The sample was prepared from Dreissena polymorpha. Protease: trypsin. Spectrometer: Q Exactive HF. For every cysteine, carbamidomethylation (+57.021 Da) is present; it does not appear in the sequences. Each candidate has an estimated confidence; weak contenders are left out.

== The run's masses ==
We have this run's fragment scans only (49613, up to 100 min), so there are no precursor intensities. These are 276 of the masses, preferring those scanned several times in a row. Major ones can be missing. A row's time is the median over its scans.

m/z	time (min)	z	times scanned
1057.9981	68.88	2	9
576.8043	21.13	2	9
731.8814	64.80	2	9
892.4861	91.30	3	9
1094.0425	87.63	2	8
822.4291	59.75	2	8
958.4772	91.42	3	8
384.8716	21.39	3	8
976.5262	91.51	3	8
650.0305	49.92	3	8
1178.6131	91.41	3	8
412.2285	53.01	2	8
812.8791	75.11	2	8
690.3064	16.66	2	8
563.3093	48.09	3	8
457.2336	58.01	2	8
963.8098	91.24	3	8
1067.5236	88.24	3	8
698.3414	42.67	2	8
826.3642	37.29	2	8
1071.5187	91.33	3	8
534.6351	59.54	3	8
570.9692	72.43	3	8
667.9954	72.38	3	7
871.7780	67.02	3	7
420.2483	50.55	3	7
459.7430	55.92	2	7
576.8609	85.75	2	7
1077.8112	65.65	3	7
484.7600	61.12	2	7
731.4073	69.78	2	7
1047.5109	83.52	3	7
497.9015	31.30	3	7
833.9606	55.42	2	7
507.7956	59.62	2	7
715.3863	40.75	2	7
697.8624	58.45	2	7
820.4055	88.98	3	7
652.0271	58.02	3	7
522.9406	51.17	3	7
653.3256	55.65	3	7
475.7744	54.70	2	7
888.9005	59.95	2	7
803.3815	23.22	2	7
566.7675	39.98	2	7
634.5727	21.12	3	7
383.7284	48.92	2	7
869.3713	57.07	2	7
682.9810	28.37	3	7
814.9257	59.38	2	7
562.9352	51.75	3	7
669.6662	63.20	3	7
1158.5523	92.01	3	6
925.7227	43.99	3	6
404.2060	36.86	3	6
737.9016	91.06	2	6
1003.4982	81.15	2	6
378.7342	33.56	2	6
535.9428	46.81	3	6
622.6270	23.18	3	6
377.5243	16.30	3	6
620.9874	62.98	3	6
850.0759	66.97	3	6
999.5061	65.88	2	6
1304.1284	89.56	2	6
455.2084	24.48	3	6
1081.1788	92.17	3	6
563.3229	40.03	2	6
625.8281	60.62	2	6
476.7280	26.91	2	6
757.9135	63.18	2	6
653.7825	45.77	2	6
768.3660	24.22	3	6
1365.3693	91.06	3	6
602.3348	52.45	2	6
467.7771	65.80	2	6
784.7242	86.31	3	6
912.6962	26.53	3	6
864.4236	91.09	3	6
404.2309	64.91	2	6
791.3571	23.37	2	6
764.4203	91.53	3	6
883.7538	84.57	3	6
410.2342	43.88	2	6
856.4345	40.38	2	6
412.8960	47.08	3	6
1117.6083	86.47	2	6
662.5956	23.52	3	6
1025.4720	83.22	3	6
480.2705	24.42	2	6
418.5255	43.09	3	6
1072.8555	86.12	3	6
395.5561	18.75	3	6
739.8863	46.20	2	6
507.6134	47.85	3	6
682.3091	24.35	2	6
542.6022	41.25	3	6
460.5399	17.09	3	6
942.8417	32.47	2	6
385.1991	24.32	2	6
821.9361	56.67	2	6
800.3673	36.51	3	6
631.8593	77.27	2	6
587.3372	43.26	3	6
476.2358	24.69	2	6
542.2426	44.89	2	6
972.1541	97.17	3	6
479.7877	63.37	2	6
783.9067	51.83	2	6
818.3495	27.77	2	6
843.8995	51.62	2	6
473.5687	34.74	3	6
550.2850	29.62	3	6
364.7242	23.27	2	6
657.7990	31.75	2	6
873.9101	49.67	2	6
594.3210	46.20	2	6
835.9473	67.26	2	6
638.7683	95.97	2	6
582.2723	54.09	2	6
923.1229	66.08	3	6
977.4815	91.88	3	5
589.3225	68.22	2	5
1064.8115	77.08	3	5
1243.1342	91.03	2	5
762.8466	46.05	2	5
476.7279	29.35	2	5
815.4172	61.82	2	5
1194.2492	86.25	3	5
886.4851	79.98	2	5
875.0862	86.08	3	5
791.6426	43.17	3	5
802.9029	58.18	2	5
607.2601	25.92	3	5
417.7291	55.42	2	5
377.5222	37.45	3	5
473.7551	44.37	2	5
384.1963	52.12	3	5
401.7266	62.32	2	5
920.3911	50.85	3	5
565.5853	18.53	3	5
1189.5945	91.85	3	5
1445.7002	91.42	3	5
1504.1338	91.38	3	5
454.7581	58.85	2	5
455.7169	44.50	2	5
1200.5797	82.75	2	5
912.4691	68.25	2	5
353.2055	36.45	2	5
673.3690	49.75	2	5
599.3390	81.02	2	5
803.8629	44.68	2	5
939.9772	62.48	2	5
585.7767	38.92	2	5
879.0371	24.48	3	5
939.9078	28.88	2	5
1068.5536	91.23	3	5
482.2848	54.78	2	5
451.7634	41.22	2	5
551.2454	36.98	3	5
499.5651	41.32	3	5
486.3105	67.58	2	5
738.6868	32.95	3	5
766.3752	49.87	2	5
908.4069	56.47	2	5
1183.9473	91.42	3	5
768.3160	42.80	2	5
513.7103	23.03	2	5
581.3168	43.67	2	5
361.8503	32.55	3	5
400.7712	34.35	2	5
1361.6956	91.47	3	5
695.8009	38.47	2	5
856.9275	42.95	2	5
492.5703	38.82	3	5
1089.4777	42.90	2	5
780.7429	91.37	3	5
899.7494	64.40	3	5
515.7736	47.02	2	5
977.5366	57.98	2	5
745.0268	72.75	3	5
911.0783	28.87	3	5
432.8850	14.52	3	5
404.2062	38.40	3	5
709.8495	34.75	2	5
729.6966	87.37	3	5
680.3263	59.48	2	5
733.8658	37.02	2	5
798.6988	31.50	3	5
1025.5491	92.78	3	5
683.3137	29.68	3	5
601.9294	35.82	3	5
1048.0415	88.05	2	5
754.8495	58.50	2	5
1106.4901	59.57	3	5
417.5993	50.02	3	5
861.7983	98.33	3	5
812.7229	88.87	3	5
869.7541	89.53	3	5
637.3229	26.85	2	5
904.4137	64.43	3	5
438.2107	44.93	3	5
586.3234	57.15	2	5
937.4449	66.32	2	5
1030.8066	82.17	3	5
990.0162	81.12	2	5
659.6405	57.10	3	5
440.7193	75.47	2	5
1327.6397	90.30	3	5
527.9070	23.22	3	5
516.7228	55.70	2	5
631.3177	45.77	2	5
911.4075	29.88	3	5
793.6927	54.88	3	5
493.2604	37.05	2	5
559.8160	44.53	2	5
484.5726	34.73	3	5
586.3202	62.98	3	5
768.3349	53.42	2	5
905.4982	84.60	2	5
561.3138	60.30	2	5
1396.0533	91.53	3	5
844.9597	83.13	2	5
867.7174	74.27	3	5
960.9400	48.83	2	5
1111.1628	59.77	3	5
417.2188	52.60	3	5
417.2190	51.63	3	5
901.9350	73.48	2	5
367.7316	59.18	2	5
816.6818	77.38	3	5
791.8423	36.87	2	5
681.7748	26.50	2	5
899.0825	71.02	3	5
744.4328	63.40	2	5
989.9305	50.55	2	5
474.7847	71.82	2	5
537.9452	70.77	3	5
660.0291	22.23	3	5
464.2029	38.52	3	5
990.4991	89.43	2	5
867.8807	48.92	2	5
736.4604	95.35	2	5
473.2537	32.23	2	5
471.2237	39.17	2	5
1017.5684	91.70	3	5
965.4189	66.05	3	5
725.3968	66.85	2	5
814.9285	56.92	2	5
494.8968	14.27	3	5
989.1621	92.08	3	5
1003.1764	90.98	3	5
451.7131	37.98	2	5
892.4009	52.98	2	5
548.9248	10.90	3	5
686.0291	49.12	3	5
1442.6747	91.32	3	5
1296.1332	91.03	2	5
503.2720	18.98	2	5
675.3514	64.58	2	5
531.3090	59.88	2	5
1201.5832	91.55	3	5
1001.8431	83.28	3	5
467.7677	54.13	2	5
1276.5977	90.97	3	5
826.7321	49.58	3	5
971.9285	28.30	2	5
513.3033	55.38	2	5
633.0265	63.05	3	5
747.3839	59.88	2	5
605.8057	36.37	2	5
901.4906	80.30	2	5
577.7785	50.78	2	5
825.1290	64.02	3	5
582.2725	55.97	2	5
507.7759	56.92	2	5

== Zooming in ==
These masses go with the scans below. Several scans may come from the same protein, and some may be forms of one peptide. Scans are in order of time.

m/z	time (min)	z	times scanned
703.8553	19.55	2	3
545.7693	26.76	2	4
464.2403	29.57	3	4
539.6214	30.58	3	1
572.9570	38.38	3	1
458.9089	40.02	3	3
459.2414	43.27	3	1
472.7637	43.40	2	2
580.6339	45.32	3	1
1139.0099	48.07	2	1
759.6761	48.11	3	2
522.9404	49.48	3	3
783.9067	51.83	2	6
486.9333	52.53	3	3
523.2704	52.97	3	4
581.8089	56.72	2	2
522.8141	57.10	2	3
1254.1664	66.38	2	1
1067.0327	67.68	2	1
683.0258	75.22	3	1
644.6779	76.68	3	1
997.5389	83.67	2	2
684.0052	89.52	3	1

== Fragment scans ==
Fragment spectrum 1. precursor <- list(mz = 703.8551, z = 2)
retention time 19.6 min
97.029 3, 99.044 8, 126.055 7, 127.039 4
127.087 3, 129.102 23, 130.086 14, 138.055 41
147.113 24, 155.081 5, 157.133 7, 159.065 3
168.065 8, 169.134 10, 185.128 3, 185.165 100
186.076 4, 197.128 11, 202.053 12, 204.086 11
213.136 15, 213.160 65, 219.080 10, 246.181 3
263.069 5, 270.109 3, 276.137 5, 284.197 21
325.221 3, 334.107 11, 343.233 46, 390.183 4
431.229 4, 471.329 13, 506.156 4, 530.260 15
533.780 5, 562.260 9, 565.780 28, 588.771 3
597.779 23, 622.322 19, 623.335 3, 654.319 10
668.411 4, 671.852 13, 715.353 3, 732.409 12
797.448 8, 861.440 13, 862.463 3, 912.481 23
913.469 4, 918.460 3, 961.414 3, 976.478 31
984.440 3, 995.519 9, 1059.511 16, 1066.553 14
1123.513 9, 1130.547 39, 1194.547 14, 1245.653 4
Top hit: VLAM[Oxidation]DENM[Oxidation]KPVK
Match probability: 0.99
From: NTR domain-containing protein (DPMN_172131, A0A9D4E2J1)
Marked peaks: y1-H2O (129.102); y1-NH3 (130.086); y1 (147.113); internal LA-CO (157.133); internal PV-CO (169.134); internal LA (185.128); a2 (185.165); internal PV (197.128); b2 (213.160); internal AM[Oxidation] (219.080); y2 (246.181); internal M[Oxidation]D (263.069); internal M[Oxidation]K (276.137); b3 (284.197); y3-H2O (325.221); internal AM[Oxidation]D (334.107); y3 (343.233); internal NM[Oxidation]K (390.183); b4 (431.229); y4 (471.329); internal M[Oxidation]DEN (506.156); y9-CH4SO++ (530.260); y9++ (562.260); y10-CH4SO++ (565.780); y10-H2O++ (588.771); y10++ (597.779); y11-CH4SO++ (622.322); y11++ (654.319); y6-CH4SO (668.411); p-CH4SO++ (671.852); y6 (732.409); y7-CH4SO (797.448); y8-CH4SO (912.481); y8 (976.478); y9-CH4SO (1059.511); y9 (1123.513); y10-CH4SO (1130.547); y10 (1194.547)

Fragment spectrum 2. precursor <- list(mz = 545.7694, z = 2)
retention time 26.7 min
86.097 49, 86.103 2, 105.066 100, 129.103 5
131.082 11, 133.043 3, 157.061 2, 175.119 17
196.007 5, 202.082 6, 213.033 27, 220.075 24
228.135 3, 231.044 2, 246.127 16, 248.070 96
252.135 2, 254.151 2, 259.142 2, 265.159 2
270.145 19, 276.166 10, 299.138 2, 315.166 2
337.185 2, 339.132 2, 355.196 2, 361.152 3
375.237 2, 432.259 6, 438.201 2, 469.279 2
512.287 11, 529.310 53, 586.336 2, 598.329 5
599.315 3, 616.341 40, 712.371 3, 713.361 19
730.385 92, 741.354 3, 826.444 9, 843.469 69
Top hit: SCINSPGVTR
Match probability: 0.75
From: a variant or close relative of NTR domain-containing protein (DPMN_172131, A0A9D4E2J1), if the peptide is right
Marked peaks: imm. L/I (86.097); imm. C(cam) (133.043); y1 (175.119); internal NS (202.082); a2 (220.075); internal IN (228.135); b2 (248.070); internal PGV (254.151); y2-NH3 (259.142); y5++ (265.159); y2 (276.166); internal INS (315.166); internal PGVT (355.196); b3 (361.152); y3 (375.237); y4 (432.259); y5-NH3 (512.287); y5 (529.310); y6-H2O (598.329); y6-NH3 (599.315); y6 (616.341); y7-H2O (712.371); y7-NH3 (713.361); y7 (730.385); y8-NH3 (826.444); y8 (843.469)

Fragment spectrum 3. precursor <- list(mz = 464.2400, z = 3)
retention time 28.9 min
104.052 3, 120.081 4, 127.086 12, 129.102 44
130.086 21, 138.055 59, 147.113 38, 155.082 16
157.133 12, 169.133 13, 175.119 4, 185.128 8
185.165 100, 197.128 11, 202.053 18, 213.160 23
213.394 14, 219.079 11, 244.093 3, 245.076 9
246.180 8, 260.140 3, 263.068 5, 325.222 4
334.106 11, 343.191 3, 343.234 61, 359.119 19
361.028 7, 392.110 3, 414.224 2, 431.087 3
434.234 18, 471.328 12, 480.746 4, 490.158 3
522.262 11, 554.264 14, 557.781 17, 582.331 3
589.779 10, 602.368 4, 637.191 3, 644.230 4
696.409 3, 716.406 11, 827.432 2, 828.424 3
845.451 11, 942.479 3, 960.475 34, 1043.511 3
Compared with scan 1, the neutral mass is about 16.00 Da lighter. The peaks in common include that scan's b2, y1, y2, y3 and y4. Shifted by that mass, divided by the ion's charge: scan 1's y6 to 716.406, y8 to 960.475, y9++ to 554.264, y10++ to 589.779.
Top hit: VLAM[Oxidation]DENMKPVK
Match probability: 0.99
From: NTR domain-containing protein (DPMN_172131, A0A9D4E2J1)
Marked peaks: imm. M (104.052); y1-H2O (129.102); y1-NH3 (130.086); y1 (147.113); internal LA-CO (157.133); internal PV-CO (169.133); internal LA (185.128); a2 (185.165); internal PV (197.128); b2 (213.160); internal AM[Oxidation] (219.079); internal EN (244.093); internal DE (245.076); y2 (246.180); internal MK (260.140); internal M[Oxidation]D (263.068); y3-H2O (325.222); internal AM[Oxidation]D (334.106); y3 (343.234); internal DEN (359.119); internal M[Oxidation]DE (392.110); y7-H2O++ (414.224); y4 (471.328); y8++ (480.746); internal DENM (490.158); y9-CH4SO++ (522.262); y9++ (554.264); y10-CH4SO++ (557.781); y10++ (589.779); y5 (602.368); y6 (716.406); y7-NH3 (828.424); y7 (845.451); y8-H2O (942.479); y8 (960.475); y9-CH4SO (1043.511)

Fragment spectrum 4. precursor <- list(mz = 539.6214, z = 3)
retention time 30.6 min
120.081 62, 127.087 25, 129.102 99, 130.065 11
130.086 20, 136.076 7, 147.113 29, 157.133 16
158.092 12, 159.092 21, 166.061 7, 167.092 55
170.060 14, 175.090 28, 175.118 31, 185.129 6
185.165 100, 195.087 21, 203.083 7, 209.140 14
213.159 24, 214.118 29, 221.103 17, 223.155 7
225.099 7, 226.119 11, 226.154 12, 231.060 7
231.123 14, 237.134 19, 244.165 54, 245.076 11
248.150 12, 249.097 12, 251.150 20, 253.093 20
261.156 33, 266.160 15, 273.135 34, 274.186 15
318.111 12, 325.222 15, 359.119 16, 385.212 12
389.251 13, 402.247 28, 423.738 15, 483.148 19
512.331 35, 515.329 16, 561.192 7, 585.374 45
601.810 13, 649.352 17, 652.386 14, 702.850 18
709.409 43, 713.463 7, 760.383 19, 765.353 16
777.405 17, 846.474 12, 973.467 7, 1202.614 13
Relative to scan 1, the neutral mass is about 210.15 Da heavier. Shared peaks include that scan's b2 and y1. Shifted by that mass, divided by the ion's charge: that scan's y10++ to 702.850 (y12++ here).
Top hit: VLAMDENMKPVKNK
Match probability: 0.99
From: NTR domain-containing protein (DPMN_172131, A0A9D4E2J1)
Marked peaks: y1-H2O (129.102); y1-NH3 (130.086); y1 (147.113); a2 (185.165); b2 (213.159); y2 (261.156); internal AMD (318.111); internal KPV (325.222); internal DEN (359.119); y3 (389.251); y5 (585.374); y10++ (601.810); y12++ (702.850); y6 (713.463); y10 (1202.614)

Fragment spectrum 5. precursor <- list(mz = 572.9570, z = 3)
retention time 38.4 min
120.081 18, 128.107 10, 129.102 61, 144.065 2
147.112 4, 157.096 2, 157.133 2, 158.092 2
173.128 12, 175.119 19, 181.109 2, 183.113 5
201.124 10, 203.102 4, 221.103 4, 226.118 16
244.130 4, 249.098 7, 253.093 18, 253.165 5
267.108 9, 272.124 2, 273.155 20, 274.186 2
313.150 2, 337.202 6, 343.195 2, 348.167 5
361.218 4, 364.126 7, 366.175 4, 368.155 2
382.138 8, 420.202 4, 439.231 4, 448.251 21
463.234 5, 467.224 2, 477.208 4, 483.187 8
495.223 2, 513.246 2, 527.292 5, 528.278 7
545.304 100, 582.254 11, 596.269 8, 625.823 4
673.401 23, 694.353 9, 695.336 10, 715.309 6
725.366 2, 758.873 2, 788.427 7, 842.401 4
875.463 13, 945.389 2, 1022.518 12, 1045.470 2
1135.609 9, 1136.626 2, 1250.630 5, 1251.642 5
Top hit: VTEHDLFSDKPSSVR
Match probability: 0.99
From: Macroglobulin domain-containing protein (DPMN_022705, A0A9D4SCJ8)
Marked peaks: imm. F (120.081); y1-NH3 (158.092); a2 (173.128); y1 (175.119); b2-H2O (183.113); b2 (201.124); internal DK (244.130); internal EH-H2O (249.098); internal HD (253.093); internal EH (267.108); internal PSS (272.124); y5++ (273.155); y2 (274.186); y6++ (337.202); b6++ (348.167); y3 (361.218); internal EHD-H2O (364.126); internal HDL (366.175); internal TEH (368.155); internal EHD (382.138); a4 (439.231); y4 (448.251); y12+++ (463.234); b4 (467.224); internal TEHD (483.187); internal EHDL (495.223); internal HDLF (513.246); y5-H2O (527.292); y5-NH3 (528.278); y5 (545.304); b5 (582.254); y11++ (625.823); y6 (673.401); y12++ (694.353); b6 (695.336); y13++ (758.873); y7 (788.427); b7 (842.401); y8 (875.463); y9 (1022.518); y10 (1135.609); y11 (1250.630); y11 13C (1251.642)

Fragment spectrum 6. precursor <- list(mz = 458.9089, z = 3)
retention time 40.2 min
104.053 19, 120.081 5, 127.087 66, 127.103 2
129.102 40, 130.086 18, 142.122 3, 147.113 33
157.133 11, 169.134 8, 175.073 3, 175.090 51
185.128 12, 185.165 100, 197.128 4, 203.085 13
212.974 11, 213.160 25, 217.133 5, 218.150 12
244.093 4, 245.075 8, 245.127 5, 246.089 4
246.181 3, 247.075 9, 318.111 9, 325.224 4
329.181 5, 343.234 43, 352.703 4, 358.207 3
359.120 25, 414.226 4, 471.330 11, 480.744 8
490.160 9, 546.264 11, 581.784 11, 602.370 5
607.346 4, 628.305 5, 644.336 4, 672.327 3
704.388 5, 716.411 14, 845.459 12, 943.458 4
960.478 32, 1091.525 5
Relative to scan 3, this peptide measures about 15.99 Da lighter. Recurring here: scan 3's y2, y3, y4, y5, y6, y7, y8 and y8++. Moved by the same mass, divided by the ion's charge: scan 3's y9++ to 546.264, y10++ to 581.784.
Top hit: VLAMDENMKPVK
Match probability: 0.99
From: NTR domain-containing protein (DPMN_172131, A0A9D4E2J1)
Marked peaks: imm. M (104.053); y1-H2O (129.102); y1-NH3 (130.086); y1 (147.113); internal LA-CO (157.133); internal PV-CO (169.134); internal AM-CO (175.090); internal LA (185.128); a2 (185.165); internal PV (197.128); internal AM (203.085); b2 (213.160); internal EN (244.093); internal DE (245.075); internal NM (246.089); y2 (246.181); internal MD (247.075); internal AMD (318.111); y3-H2O (325.224); y3 (343.234); internal DEN (359.120); y7-H2O++ (414.226); y4 (471.330); y8++ (480.744); internal MDEN (490.160); y9++ (546.264); y10++ (581.784); y5 (602.370); y6 (716.411); y7 (845.459); y8-NH3 (943.458); y8 (960.478); y9 (1091.525)

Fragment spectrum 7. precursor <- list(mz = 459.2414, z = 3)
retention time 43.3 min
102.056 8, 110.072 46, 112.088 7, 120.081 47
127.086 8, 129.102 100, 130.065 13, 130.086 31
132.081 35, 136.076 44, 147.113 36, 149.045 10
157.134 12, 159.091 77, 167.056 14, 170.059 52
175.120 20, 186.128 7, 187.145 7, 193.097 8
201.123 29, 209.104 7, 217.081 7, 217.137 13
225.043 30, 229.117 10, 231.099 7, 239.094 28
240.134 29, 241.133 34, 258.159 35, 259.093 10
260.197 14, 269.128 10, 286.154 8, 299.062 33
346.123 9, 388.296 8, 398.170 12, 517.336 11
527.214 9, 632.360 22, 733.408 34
Top hit: WVEEVTDEKIK
Match probability: 0.99
From: Serpin domain-containing protein (DPMN_055935, A0A9D4HR26)
Marked peaks: imm. E (102.056); y1-H2O (129.102); y1-NH3 (130.086); y1 (147.113); imm. W (159.091); a2 (258.159); y2 (260.197); b2 (286.154); internal TDE (346.123); y3 (388.296); y4 (517.336); y5 (632.360); y6 (733.408)

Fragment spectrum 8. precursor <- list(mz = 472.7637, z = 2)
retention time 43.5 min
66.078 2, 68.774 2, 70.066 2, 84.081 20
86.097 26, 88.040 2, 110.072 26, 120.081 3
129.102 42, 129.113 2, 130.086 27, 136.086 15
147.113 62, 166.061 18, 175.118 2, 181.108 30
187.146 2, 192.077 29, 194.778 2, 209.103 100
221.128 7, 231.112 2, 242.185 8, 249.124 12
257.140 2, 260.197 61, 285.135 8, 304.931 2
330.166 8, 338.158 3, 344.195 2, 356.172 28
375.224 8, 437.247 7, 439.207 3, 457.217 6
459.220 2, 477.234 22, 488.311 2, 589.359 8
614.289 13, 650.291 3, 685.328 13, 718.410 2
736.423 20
Top hit: AHFTIN[Deamidated]IK
Match probability: 0.99
From: a variant or close relative of NTR domain-containing protein (DPMN_172131, A0A9D4E2J1)
Marked peaks: imm. K-NH3 (84.081); imm. L/I (86.097); imm. H (110.072); imm. F (120.081); y1-H2O (129.102); y1-NH3 (130.086); y1 (147.113); a2 (181.108); b2 (209.103); internal FT-CO (221.128); internal FT-H2O (231.112); y2-H2O (242.185); internal FT (249.124); internal HF-CO (257.140); y2 (260.197); internal HF (285.135); internal TIN[Deamidated] (330.166); b3-H2O (338.158); b3 (356.172); y3 (375.224); y7++ (437.247); b4-H2O (439.207); b4 (457.217); internal FTIN[Deamidated] (477.234); y4 (488.311); y5 (589.359); b6 (685.328); y6-H2O (718.410); y6 (736.423)

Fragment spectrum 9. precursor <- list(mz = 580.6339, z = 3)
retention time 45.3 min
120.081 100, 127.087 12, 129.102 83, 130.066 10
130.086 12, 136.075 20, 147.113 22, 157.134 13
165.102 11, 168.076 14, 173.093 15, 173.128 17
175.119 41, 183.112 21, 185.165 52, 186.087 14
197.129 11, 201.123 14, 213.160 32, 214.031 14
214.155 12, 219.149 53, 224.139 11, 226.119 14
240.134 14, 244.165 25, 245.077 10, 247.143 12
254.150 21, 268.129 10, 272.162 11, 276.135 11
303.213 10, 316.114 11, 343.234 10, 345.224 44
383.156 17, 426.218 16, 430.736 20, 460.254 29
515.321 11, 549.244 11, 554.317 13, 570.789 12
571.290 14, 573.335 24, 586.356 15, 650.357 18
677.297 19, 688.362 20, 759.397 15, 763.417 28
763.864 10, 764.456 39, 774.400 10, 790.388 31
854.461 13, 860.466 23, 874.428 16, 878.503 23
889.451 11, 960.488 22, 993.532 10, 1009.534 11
Top hit: VLAMDEAMNPIKHNR picked at isotope +1
Match probability: 0.99
From: Macroglobulin domain-containing protein (DPMN_022705, A0A9D4SCJ8)
Marked peaks: y1 (175.119); a2 (185.165); b2 (213.160); y3 (426.218); y4 (554.317); y13++ (763.864); y6 (764.456); y7 (878.503); y8 (1009.534)

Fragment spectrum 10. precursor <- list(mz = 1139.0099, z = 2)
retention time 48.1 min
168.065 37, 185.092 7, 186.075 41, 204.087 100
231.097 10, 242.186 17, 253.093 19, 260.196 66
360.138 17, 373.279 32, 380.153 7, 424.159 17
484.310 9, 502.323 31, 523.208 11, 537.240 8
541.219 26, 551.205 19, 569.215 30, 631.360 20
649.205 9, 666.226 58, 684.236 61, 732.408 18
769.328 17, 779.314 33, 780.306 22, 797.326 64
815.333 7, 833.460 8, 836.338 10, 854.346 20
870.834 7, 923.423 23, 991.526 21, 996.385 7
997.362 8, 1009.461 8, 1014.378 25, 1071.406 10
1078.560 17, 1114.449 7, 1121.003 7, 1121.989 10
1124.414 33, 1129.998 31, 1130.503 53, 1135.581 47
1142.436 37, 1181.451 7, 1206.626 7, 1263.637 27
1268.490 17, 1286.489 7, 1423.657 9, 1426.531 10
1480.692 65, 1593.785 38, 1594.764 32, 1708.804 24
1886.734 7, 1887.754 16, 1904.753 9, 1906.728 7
Top hit: EMGNHDLGCGAGSGTTTEEILK
Match probability: 0.99
From: a variant or close relative of NTR domain-containing protein (DPMN_172131, A0A9D4E2J1)
Marked peaks: internal TE (231.097); y2-H2O (242.186); internal HD (253.093); y2 (260.196); internal TEE (360.138); y3 (373.279); internal GNHD (424.159); y4-H2O (484.310); y4 (502.323); a5 (541.219); b5-H2O (551.205); b5 (569.215); y5 (631.360); b6-H2O (666.226); b6 (684.236); y6 (732.408); a7 (769.328); b7-H2O (779.314); b7-NH3 (780.306); b7 (797.326); y7 (833.460); b8-H2O (836.338); b8 (854.346); y18++ (923.423); y9 (991.526); b9-H2O (996.385); b9-NH3 (997.362); b9 (1014.378); b10 (1071.406); y10 (1078.560); b11-H2O (1124.414); p-H2O++ (1129.998); p-NH3++ (1130.503); y11 (1135.581); b11 (1142.436); b12-H2O (1181.451); y12 (1206.626); y13 (1263.637); b13-H2O (1268.490); b13 (1286.489); y14 (1423.657); b15-H2O (1426.531); y15 (1480.692); y16 (1593.785); y17 (1708.804); b19-H2O (1886.734); b19 (1904.753)

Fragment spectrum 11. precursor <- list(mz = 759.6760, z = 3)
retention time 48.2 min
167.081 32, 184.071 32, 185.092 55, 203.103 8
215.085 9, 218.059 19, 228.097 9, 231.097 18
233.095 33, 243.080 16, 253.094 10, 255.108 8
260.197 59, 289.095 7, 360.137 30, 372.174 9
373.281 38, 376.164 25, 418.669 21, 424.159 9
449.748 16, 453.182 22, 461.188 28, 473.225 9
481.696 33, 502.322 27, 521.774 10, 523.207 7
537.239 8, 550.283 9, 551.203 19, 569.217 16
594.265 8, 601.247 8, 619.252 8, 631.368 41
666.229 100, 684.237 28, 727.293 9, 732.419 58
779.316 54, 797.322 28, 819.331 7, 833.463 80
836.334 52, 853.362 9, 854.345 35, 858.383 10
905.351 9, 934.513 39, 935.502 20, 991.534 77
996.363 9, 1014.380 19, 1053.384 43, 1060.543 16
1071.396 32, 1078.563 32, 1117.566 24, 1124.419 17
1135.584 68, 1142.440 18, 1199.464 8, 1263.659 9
Same neutral mass as scan 10, in a different charge state and at about the same time. The peaks in common include scan 10's y4, y5, y6, y7, y9, y10, y11 and y13.
Top hit: EMGNHDLGCGAGSGTTTEEILK
Match probability: 0.99
From: a variant or close relative of NTR domain-containing protein (DPMN_172131, A0A9D4E2J1)
Marked peaks: internal TT-H2O (185.092); internal TT (203.103); internal GC (218.059); internal TE (231.097); a2 (233.095); b2-H2O (243.080); internal HD (253.094); y2 (260.197); internal CGA (289.095); y3 (373.281); b8-H2O++ (418.669); internal GNHD (424.159); internal TTEE (461.188); internal TEEI (473.225); y4 (502.322); b5-H2O (551.203); b5 (569.217); y5 (631.368); b6-H2O (666.229); b6 (684.237); y6 (732.419); b7-H2O (779.316); b7 (797.322); y7 (833.463); b8-H2O (836.334); b8 (854.345); y8 (934.513); y9 (991.534); b9-H2O (996.363); b9 (1014.380); b10-H2O (1053.384); y10-H2O (1060.543); b10 (1071.396); y10 (1078.563); y11-H2O (1117.566); b11-H2O (1124.419); y11 (1135.584); b11 (1142.440); b12 (1199.464); y13 (1263.659)

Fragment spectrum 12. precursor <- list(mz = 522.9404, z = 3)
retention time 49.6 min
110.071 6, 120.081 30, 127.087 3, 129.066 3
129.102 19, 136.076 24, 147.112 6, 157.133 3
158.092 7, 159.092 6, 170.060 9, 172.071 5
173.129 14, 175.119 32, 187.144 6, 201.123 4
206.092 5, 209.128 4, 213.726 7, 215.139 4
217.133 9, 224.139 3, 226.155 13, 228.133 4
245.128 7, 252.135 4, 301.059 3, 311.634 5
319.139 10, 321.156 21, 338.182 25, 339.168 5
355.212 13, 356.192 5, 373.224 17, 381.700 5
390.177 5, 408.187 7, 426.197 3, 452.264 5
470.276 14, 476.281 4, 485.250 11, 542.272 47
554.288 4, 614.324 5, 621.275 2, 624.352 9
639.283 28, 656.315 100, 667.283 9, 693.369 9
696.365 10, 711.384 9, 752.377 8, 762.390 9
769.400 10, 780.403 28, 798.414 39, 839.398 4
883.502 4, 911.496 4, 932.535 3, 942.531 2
Top hit: KPFPPGSSINGFYR
Match probability: 0.99
From: NTR domain-containing protein (DPMN_172131, A0A9D4E2J1)
Marked peaks: imm. F (120.081); imm. Y (136.076); y1-NH3 (158.092); internal NG (172.071); internal SI-CO (173.129); y1 (175.119); internal SI (201.123); b2-NH3 (209.128); internal PF-CO (217.133); b2 (226.155); internal IN (228.133); internal PF (245.128); internal PPG (252.135); internal NGF (319.139); y2-NH3 (321.156); y2 (338.182); internal PPGS (339.168); b3-H2O (355.212); b7++ (356.192); b3 (373.224); internal PPGSS (426.197); b4-H2O (452.264); b4 (470.276); y3 (485.250); y4 (542.272); b6 (624.352); y5-NH3 (639.283); y5 (656.315); b7-H2O (693.369); b7 (711.384); y6-NH3 (752.377); y6 (769.400); b8-H2O (780.403); b8 (798.414); y7-NH3 (839.398); a9 (883.502); b9 (911.496)

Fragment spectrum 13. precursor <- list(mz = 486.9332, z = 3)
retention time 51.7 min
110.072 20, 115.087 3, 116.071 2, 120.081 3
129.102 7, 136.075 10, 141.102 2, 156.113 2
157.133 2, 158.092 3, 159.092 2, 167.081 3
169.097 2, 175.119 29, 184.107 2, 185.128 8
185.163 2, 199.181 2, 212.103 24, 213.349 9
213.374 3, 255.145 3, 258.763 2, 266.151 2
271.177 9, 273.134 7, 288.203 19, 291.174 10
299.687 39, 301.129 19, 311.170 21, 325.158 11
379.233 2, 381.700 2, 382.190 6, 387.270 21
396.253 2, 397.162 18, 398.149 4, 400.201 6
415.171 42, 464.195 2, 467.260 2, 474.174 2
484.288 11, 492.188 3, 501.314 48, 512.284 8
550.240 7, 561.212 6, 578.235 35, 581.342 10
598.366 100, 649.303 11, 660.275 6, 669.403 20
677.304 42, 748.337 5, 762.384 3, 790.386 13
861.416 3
Top hit: NYHYVIAPNVIR
Match probability: 0.99
From: NTR domain-containing protein (DPMN_172131, A0A9D4E2J1)
Marked peaks: imm. H (110.072); imm. Y (136.075); internal AP-CO (141.102); internal IA-CO (157.133); y1-NH3 (158.092); internal AP (169.097); y1 (175.119); internal PN-CO (184.107); internal IA (185.128); internal PN (212.103); y2-NH3 (271.177); internal YH-CO (273.134); y2 (288.203); y5-NH3++ (291.174); y5++ (299.687); internal YH (301.129); internal PNV (311.170); y3 (387.270); b3-H2O (397.162); b3-NH3 (398.149); b3 (415.171); internal YHY (464.195); y4-NH3 (484.288); y4 (501.314); a4 (550.240); b4-NH3 (561.212); b4 (578.235); y5-NH3 (581.342); y5 (598.366); a5 (649.303); b5-NH3 (660.275); y6 (669.403); b5 (677.304); b6 (790.386); b7 (861.416)

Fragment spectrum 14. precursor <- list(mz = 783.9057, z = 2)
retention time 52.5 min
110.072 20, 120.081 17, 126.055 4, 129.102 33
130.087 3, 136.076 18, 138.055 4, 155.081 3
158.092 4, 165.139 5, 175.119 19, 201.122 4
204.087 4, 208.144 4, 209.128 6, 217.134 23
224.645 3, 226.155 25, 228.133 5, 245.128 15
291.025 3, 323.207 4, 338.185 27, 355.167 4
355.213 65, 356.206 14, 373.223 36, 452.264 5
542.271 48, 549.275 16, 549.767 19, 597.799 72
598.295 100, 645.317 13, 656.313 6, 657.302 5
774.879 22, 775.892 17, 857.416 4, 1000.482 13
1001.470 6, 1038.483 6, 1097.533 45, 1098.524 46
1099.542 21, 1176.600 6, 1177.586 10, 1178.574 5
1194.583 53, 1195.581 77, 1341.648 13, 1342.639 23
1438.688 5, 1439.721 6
Same neutral mass as scan 12, in a different charge state, but 3 min later. Shared peaks include scan 12's b2, b3, y1, y2, y4 and y5.
Top hit: KPFPPGSSINGFYR
Match probability: 0.99
From: NTR domain-containing protein (DPMN_172131, A0A9D4E2J1)
Marked peaks: imm. F (120.081); imm. Y (136.076); internal PG (155.081); y1-NH3 (158.092); y1 (175.119); internal SI (201.122); b2-H2O (208.144); b2-NH3 (209.128); internal PF-CO (217.134); b2 (226.155); internal IN (228.133); internal PF (245.128); y2 (338.185); b3-H2O (355.213); b3 (373.223); b4-H2O (452.264); y4 (542.271); y10++ (549.275); y11++ (597.799); y5 (656.313); y9 (1000.482); y10 (1097.533); y11 (1194.583); y11 13C (1195.581); y12 (1341.648); y13 (1438.688)

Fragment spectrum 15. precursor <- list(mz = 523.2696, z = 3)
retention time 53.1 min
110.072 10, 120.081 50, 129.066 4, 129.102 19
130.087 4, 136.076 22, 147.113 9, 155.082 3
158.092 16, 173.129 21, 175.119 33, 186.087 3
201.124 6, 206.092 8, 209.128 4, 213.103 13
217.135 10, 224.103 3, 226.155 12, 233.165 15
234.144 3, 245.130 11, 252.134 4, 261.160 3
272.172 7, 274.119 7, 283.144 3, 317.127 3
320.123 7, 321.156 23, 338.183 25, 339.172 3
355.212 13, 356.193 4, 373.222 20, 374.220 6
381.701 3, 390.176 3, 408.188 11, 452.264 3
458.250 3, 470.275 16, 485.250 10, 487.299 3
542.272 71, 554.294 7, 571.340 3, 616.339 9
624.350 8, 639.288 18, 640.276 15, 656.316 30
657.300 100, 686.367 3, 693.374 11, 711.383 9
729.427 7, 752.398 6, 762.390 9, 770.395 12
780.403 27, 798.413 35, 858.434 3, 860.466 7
Relative to scan 12, the neutral mass is about 0.99 Da heavier. Shared peaks include that scan's b6, b7, b7++, b8, y1, y2, y3 and y4. Moved by the same mass: scan 12's y5 to 657.300.
Top hit: KPFPPGSSIN[Deamidated]GFYR
Match probability: 0.90
From: NTR domain-containing protein (DPMN_172131, A0A9D4E2J1)
Marked peaks: imm. F (120.081); imm. Y (136.076); internal PG (155.082); y1-NH3 (158.092); internal SI-CO (173.129); y1 (175.119); internal SI (201.124); b2-NH3 (209.128); internal PF-CO (217.135); b2 (226.155); internal PF (245.130); internal PPG (252.134); internal N[Deamidated]GF (320.123); y2-NH3 (321.156); y2 (338.183); b3-H2O (355.212); b7++ (356.193); b3 (373.222); b4-H2O (452.264); b4 (470.275); y3 (485.250); y4 (542.272); b6 (624.350); y5-NH3 (640.276); y5 (657.300); b7-H2O (693.374); b7 (711.383); b8-H2O (780.403); b8 (798.413)

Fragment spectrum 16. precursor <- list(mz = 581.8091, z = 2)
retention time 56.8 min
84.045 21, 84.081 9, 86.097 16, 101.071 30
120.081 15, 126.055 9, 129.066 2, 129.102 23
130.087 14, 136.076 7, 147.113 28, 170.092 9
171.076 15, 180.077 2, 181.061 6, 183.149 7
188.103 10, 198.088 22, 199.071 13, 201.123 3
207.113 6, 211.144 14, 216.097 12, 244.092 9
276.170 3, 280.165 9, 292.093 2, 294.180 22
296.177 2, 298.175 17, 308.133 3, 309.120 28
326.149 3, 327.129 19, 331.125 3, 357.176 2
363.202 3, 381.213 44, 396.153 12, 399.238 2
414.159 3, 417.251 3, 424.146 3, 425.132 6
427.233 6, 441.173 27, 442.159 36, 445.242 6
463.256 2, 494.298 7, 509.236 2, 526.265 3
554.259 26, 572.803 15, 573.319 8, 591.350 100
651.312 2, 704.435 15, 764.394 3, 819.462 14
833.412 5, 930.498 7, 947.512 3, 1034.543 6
Top hit: unknown

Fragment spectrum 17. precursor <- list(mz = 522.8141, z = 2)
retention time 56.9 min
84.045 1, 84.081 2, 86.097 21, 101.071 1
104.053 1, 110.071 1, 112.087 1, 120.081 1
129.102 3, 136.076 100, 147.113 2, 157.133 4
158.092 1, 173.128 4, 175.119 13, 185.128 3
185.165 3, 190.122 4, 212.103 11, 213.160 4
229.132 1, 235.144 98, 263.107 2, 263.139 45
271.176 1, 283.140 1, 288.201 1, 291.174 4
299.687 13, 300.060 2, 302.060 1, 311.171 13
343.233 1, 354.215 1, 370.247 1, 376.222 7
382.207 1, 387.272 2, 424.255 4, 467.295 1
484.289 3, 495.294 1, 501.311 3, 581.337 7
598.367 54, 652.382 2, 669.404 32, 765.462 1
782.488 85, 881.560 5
Top hit: YVLAPNVIR
Match probability: 0.50
Runners-up: YVIAPNVIR (0.50)
From: NTR domain-containing protein (DPMN_172131, A0A9D4E2J1)
Marked peaks (best match): imm. L/I (86.097); imm. R-NH3 (112.087); imm. Y (136.076); internal LA-CO (157.133); y1-NH3 (158.092); y1 (175.119); internal LA (185.128); internal VL-CO (185.165); internal PN (212.103); internal VL (213.160); a2 (235.144); b2 (263.139); y2-NH3 (271.176); internal APN (283.140); y2 (288.201); y5-NH3++ (291.174); y5++ (299.687); internal PNV (311.171); y3-NH3 (370.247); b3 (376.222); internal APNV (382.207); y3 (387.272); internal PNVI (424.255); y4-NH3 (484.289); y4 (501.311); y5-NH3 (581.337); y5 (598.367); y6-NH3 (652.382); y6 (669.404); y7-NH3 (765.462); y7 (782.488); y8 (881.560)

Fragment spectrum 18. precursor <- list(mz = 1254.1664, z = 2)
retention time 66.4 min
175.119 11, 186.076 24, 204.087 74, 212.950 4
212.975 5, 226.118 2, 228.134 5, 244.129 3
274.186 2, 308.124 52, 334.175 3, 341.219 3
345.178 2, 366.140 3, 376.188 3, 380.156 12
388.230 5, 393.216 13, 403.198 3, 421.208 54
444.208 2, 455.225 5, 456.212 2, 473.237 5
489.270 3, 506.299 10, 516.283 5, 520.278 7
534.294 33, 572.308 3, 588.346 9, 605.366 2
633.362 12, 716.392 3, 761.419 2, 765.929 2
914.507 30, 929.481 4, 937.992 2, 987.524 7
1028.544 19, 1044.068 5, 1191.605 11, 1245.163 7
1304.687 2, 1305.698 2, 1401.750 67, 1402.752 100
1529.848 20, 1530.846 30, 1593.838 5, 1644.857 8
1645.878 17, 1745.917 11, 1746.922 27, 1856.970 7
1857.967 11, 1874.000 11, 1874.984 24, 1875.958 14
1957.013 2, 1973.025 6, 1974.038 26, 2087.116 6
Top hit: SGYLIVQTDKPLYNPTETVNVR
Match probability: 0.99
From: NTR domain-containing protein (DPMN_172131, A0A9D4E2J1) (or a close relative)
Marked peaks: y1 (175.119); internal VQ (228.134); internal DK (244.129); y2 (274.186); b3 (308.124); internal GYL (334.175); internal IVQ (341.219); internal TDK (345.178); y3 (388.230); a4 (393.216); b4-H2O (403.198); b4 (421.208); internal VQTD (444.208); internal QTDK (473.237); a5 (506.299); b5-H2O (516.283); b5 (534.294); y5 (588.346); a6 (605.366); b6 (633.362); b7 (761.419); y13++ (765.929); y16-NH3++ (929.481); y16++ (937.992); y17++ (987.524); y18++ (1044.068); p-H2O++ (1245.163); y11 (1305.698); y12 (1402.752); y13 (1530.846); y14 (1645.878); y15 (1746.922); y16-H2O (1856.970); y16-NH3 (1857.967); y16 (1874.984); y17-NH3 (1957.013); y17 (1974.038); y18 (2087.116)

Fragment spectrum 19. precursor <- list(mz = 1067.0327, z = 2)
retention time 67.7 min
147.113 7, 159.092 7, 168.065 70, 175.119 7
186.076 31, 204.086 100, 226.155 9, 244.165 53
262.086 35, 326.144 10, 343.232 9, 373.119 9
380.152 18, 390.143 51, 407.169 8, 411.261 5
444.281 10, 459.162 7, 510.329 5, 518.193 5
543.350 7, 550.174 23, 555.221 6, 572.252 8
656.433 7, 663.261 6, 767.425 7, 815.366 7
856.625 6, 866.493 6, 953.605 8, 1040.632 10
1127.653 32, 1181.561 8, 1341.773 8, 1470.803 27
Top hit: M[Oxidation]NQCIEDVSSPTVIVTVPK
Match probability: 0.99
From: Serpin domain-containing protein (DPMN_055935, A0A9D4HR26)
Marked peaks: y1 (147.113); y2-H2O (226.155); y2 (244.165); b2 (262.086); b3-CH4SO (326.144); y3 (343.232); b3-NH3 (373.119); b3 (390.143); internal PTVI (411.261); y4 (444.281); internal PTVIV (510.329); internal CIED (518.193); y5 (543.350); b4 (550.174); y6 (656.433); b5 (663.261); y9 (953.605); y10 (1040.632); y14 (1470.803)

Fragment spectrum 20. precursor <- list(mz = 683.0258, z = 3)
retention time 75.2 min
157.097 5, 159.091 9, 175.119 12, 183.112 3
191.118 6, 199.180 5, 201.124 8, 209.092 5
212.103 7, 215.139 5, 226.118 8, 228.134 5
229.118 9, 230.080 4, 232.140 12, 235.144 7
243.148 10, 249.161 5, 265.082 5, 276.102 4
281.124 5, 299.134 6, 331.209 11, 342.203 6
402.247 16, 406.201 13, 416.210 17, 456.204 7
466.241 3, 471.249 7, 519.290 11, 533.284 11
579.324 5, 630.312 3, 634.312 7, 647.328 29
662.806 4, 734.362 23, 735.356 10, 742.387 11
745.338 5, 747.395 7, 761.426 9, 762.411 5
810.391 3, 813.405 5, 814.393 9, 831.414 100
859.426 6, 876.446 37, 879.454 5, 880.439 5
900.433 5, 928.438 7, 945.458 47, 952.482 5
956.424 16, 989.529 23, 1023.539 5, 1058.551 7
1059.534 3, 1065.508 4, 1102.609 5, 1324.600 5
Top hit: NKYLEIDLINPSNMAVGR
Match probability: 0.99
From: NTR domain-containing protein (DPMN_172131, A0A9D4E2J1)
Marked peaks: internal VG (157.097); y1 (175.119); internal ID-CO (201.124); internal NP (212.103); b2-NH3 (226.118); internal IN (228.134); internal ID (229.118); y2 (232.140); b2 (243.148); internal NPS-H2O (281.124); internal NPS (299.134); y3 (331.209); internal IDL (342.203); y4 (402.247); y8++ (416.210); b4 (519.290); y5 (533.284); y6 (647.328); y7 (734.362); b6 (761.426); y8-H2O (813.405); y8-NH3 (814.393); y8 (831.414); b7-NH3 (859.426); b7 (876.446); y9-NH3 (928.438); y9 (945.458); b8 (989.529); y10 (1058.551); b9 (1102.609)

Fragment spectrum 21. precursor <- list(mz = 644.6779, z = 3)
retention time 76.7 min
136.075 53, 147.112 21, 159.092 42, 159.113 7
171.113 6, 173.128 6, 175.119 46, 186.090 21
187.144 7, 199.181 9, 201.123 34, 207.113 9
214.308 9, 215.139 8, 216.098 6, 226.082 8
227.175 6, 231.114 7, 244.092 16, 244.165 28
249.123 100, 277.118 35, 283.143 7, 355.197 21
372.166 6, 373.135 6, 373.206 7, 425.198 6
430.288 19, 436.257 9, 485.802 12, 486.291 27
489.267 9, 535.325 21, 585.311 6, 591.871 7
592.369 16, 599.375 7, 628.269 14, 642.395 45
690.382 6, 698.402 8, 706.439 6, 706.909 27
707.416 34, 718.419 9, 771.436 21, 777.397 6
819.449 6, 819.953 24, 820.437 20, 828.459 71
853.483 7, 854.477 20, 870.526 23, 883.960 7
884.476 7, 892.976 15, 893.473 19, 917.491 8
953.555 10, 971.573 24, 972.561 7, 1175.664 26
Top hit: FENEETLVVGVLGDVRR
Match probability: 0.99
From: Macroglobulin domain-containing protein (DPMN_022705, A0A9D4SCJ8)
Marked peaks: internal LG (171.113); y1 (175.119); internal TL-CO (187.144); internal TL (215.139); internal EN-CO (216.098); internal EN-H2O (226.082); internal EN (244.092); a2 (249.123); b2 (277.118); internal ENE (373.135); y3 (430.288); y8++ (436.257); y9++ (485.802); y10++ (535.325); y5-NH3 (585.311); y11++ (591.871); y12++ (642.395); y6-NH3 (698.402); y13++ (706.909); y13++ 13C (707.416); y14++ (771.436); y15-H2O++ (819.449); y15-NH3++ (819.953); y15++ (828.459); y8-NH3 (854.477); y16-H2O++ (883.960); y16-NH3++ (884.476); y16++ (892.976); y16++ 13C (893.473); y9-NH3 (953.555)

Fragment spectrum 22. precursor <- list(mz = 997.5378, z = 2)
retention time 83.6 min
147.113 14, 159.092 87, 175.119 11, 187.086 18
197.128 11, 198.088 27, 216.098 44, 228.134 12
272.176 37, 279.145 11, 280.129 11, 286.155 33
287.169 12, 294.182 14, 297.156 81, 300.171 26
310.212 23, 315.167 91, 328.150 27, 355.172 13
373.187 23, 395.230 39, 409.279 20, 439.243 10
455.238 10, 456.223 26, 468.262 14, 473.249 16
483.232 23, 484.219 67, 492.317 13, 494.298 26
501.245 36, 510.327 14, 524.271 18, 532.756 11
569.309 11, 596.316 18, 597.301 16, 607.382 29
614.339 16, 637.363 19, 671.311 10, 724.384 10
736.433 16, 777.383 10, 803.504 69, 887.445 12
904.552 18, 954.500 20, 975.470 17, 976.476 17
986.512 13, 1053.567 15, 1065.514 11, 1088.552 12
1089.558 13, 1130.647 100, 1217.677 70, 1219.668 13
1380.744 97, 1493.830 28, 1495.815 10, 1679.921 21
Top hit: QSVWIYSPETPVLVTFK
Match probability: 0.99
From: NTR domain-containing protein (DPMN_172131, A0A9D4E2J1)
Marked peaks: y1 (147.113); imm. W (159.092); internal PV (197.128); b2-H2O (198.088); b2 (216.098); internal WI-CO (272.176); internal VW (286.155); a3 (287.169); y2 (294.182); b3-H2O (297.156); internal WI (300.171); internal PVL (310.212); b3 (315.167); internal PET (328.150); internal SVW (373.187); y3 (395.230); internal PVLV (409.279); a4 (473.249); b4-H2O (483.232); b4-NH3 (484.219); y4 (494.298); b4 (501.245); internal PVLVT (510.327); internal PETPV (524.271); b5-H2O (596.316); b5-NH3 (597.301); y5 (607.382); y7 (803.504); y8 (904.552); y10 (1130.647); y11 (1217.677); y12 (1380.744); y13 (1493.830); y14 (1679.921)

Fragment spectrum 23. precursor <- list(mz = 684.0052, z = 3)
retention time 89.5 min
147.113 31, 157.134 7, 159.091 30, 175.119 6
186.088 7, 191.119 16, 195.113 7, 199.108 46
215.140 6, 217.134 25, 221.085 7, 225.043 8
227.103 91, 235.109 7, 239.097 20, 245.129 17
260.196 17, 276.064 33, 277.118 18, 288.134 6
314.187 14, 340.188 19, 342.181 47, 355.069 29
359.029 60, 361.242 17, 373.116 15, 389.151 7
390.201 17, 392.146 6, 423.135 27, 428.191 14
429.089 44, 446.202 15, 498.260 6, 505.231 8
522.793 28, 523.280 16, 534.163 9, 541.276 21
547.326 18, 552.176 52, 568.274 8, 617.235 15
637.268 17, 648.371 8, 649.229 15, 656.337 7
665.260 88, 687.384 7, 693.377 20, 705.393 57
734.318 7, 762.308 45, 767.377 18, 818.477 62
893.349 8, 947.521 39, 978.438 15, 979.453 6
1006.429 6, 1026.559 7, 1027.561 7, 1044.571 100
Top hit: CDFELPPFPEIGTWTIK
Match probability: 0.99
From: NTR domain-containing protein (DPMN_172131, A0A9D4E2J1)
Marked peaks: y1 (147.113); imm. W (159.091); internal PP (195.113); internal PE-CO (199.108); internal TI (215.140); internal PF-CO (217.134); internal PE (227.103); internal PF (245.129); y2 (260.196); b2 (276.064); internal FE (277.118); internal TW (288.134); internal ELP (340.188); internal PPF (342.181); y3 (361.242); internal FEL (390.201); internal DFE (392.146); b3 (423.135); internal GTWT (446.202); internal DFEL (505.231); y9++ (522.793); b4-H2O (534.163); y4 (547.326); b4 (552.176); internal PPFPE (568.274); a5 (637.268); y5 (648.371); b5 (665.260); y6-H2O (687.384); y12++ (693.377); y6 (705.393); a6 (734.318); b6 (762.308); y7 (818.477); y8 (947.521); a8 (978.438); b8 (1006.429); y9-H2O (1026.559); y9-H2O 13C (1027.561); y9 (1044.571)

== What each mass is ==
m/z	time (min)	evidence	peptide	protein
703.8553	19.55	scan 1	VLAM[Oxidation]DENM[Oxidation]KPVK	NTR domain-containing protein (A0A9D4E2J1)
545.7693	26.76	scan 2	SCINSPGVTR (uncertain)	a variant or close relative of NTR domain-containing protein (A0A9D4E2J1), if the peptide is right
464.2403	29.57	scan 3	VLAM[Oxidation]DENMKPVK	NTR domain-containing protein (A0A9D4E2J1)
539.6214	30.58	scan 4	VLAMDENMKPVKNK	NTR domain-containing protein (A0A9D4E2J1)
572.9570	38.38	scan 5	VTEHDLFSDKPSSVR	Macroglobulin domain-containing protein (A0A9D4SCJ8)
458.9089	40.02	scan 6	VLAMDENMKPVK	NTR domain-containing protein (A0A9D4E2J1)
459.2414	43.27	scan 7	WVEEVTDEKIK	Serpin domain-containing protein (A0A9D4HR26)
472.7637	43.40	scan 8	AHFTIN[Deamidated]IK	a variant or close relative of NTR domain-containing protein (A0A9D4E2J1)
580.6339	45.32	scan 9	VLAMDEAMNPIKHNR picked at isotope +1	Macroglobulin domain-containing protein (A0A9D4SCJ8)
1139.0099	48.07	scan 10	EMGNHDLGCGAGSGTTTEEILK	a variant or close relative of NTR domain-containing protein (A0A9D4E2J1)
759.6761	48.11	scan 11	EMGNHDLGCGAGSGTTTEEILK	a variant or close relative of NTR domain-containing protein (A0A9D4E2J1)
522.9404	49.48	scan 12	KPFPPGSSINGFYR	NTR domain-containing protein (A0A9D4E2J1)
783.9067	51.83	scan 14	KPFPPGSSINGFYR	NTR domain-containing protein (A0A9D4E2J1)
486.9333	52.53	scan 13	NYHYVIAPNVIR	NTR domain-containing protein (A0A9D4E2J1)
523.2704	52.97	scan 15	KPFPPGSSIN[Deamidated]GFYR	NTR domain-containing protein (A0A9D4E2J1)
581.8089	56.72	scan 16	unassigned	-
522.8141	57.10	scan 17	YVLAPNVIR (I or L uncertain)	NTR domain-containing protein (A0A9D4E2J1)
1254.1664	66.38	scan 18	SGYLIVQTDKPLYNPTETVNVR	NTR domain-containing protein (A0A9D4E2J1) (or a close relative)
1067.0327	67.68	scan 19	M[Oxidation]NQCIEDVSSPTVIVTVPK	Serpin domain-containing protein (A0A9D4HR26)
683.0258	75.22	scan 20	NKYLEIDLINPSNMAVGR	NTR domain-containing protein (A0A9D4E2J1)
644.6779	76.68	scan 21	FENEETLVVGVLGDVRR	Macroglobulin domain-containing protein (A0A9D4SCJ8)
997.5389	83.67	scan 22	QSVWIYSPETPVLVTFK	NTR domain-containing protein (A0A9D4E2J1)
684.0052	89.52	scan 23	CDFELPPFPEIGTWTIK	NTR domain-containing protein (A0A9D4E2J1)

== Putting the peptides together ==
- Scans 1, 3, 4, 6, 8, 10, 11, 12, 13, 14, 15, 17, 18, 20, 22 and 23: 11 peptides of NTR domain-containing protein (DPMN_172131, A0A9D4E2J1) or of its close relatives. Scan 2 may belong here too.
- Scans 5, 9 and 21: 3 peptides of Macroglobulin domain-containing protein (DPMN_022705, A0A9D4SCJ8). These scans cover residues 29-45, 79-93 and 135-149 of its 244 residues.
- Scans 7 and 19: 2 peptides of Serpin domain-containing protein (DPMN_055935, A0A9D4HR26). These scans cover residues 134-144 and 251-269 of its 383 residues.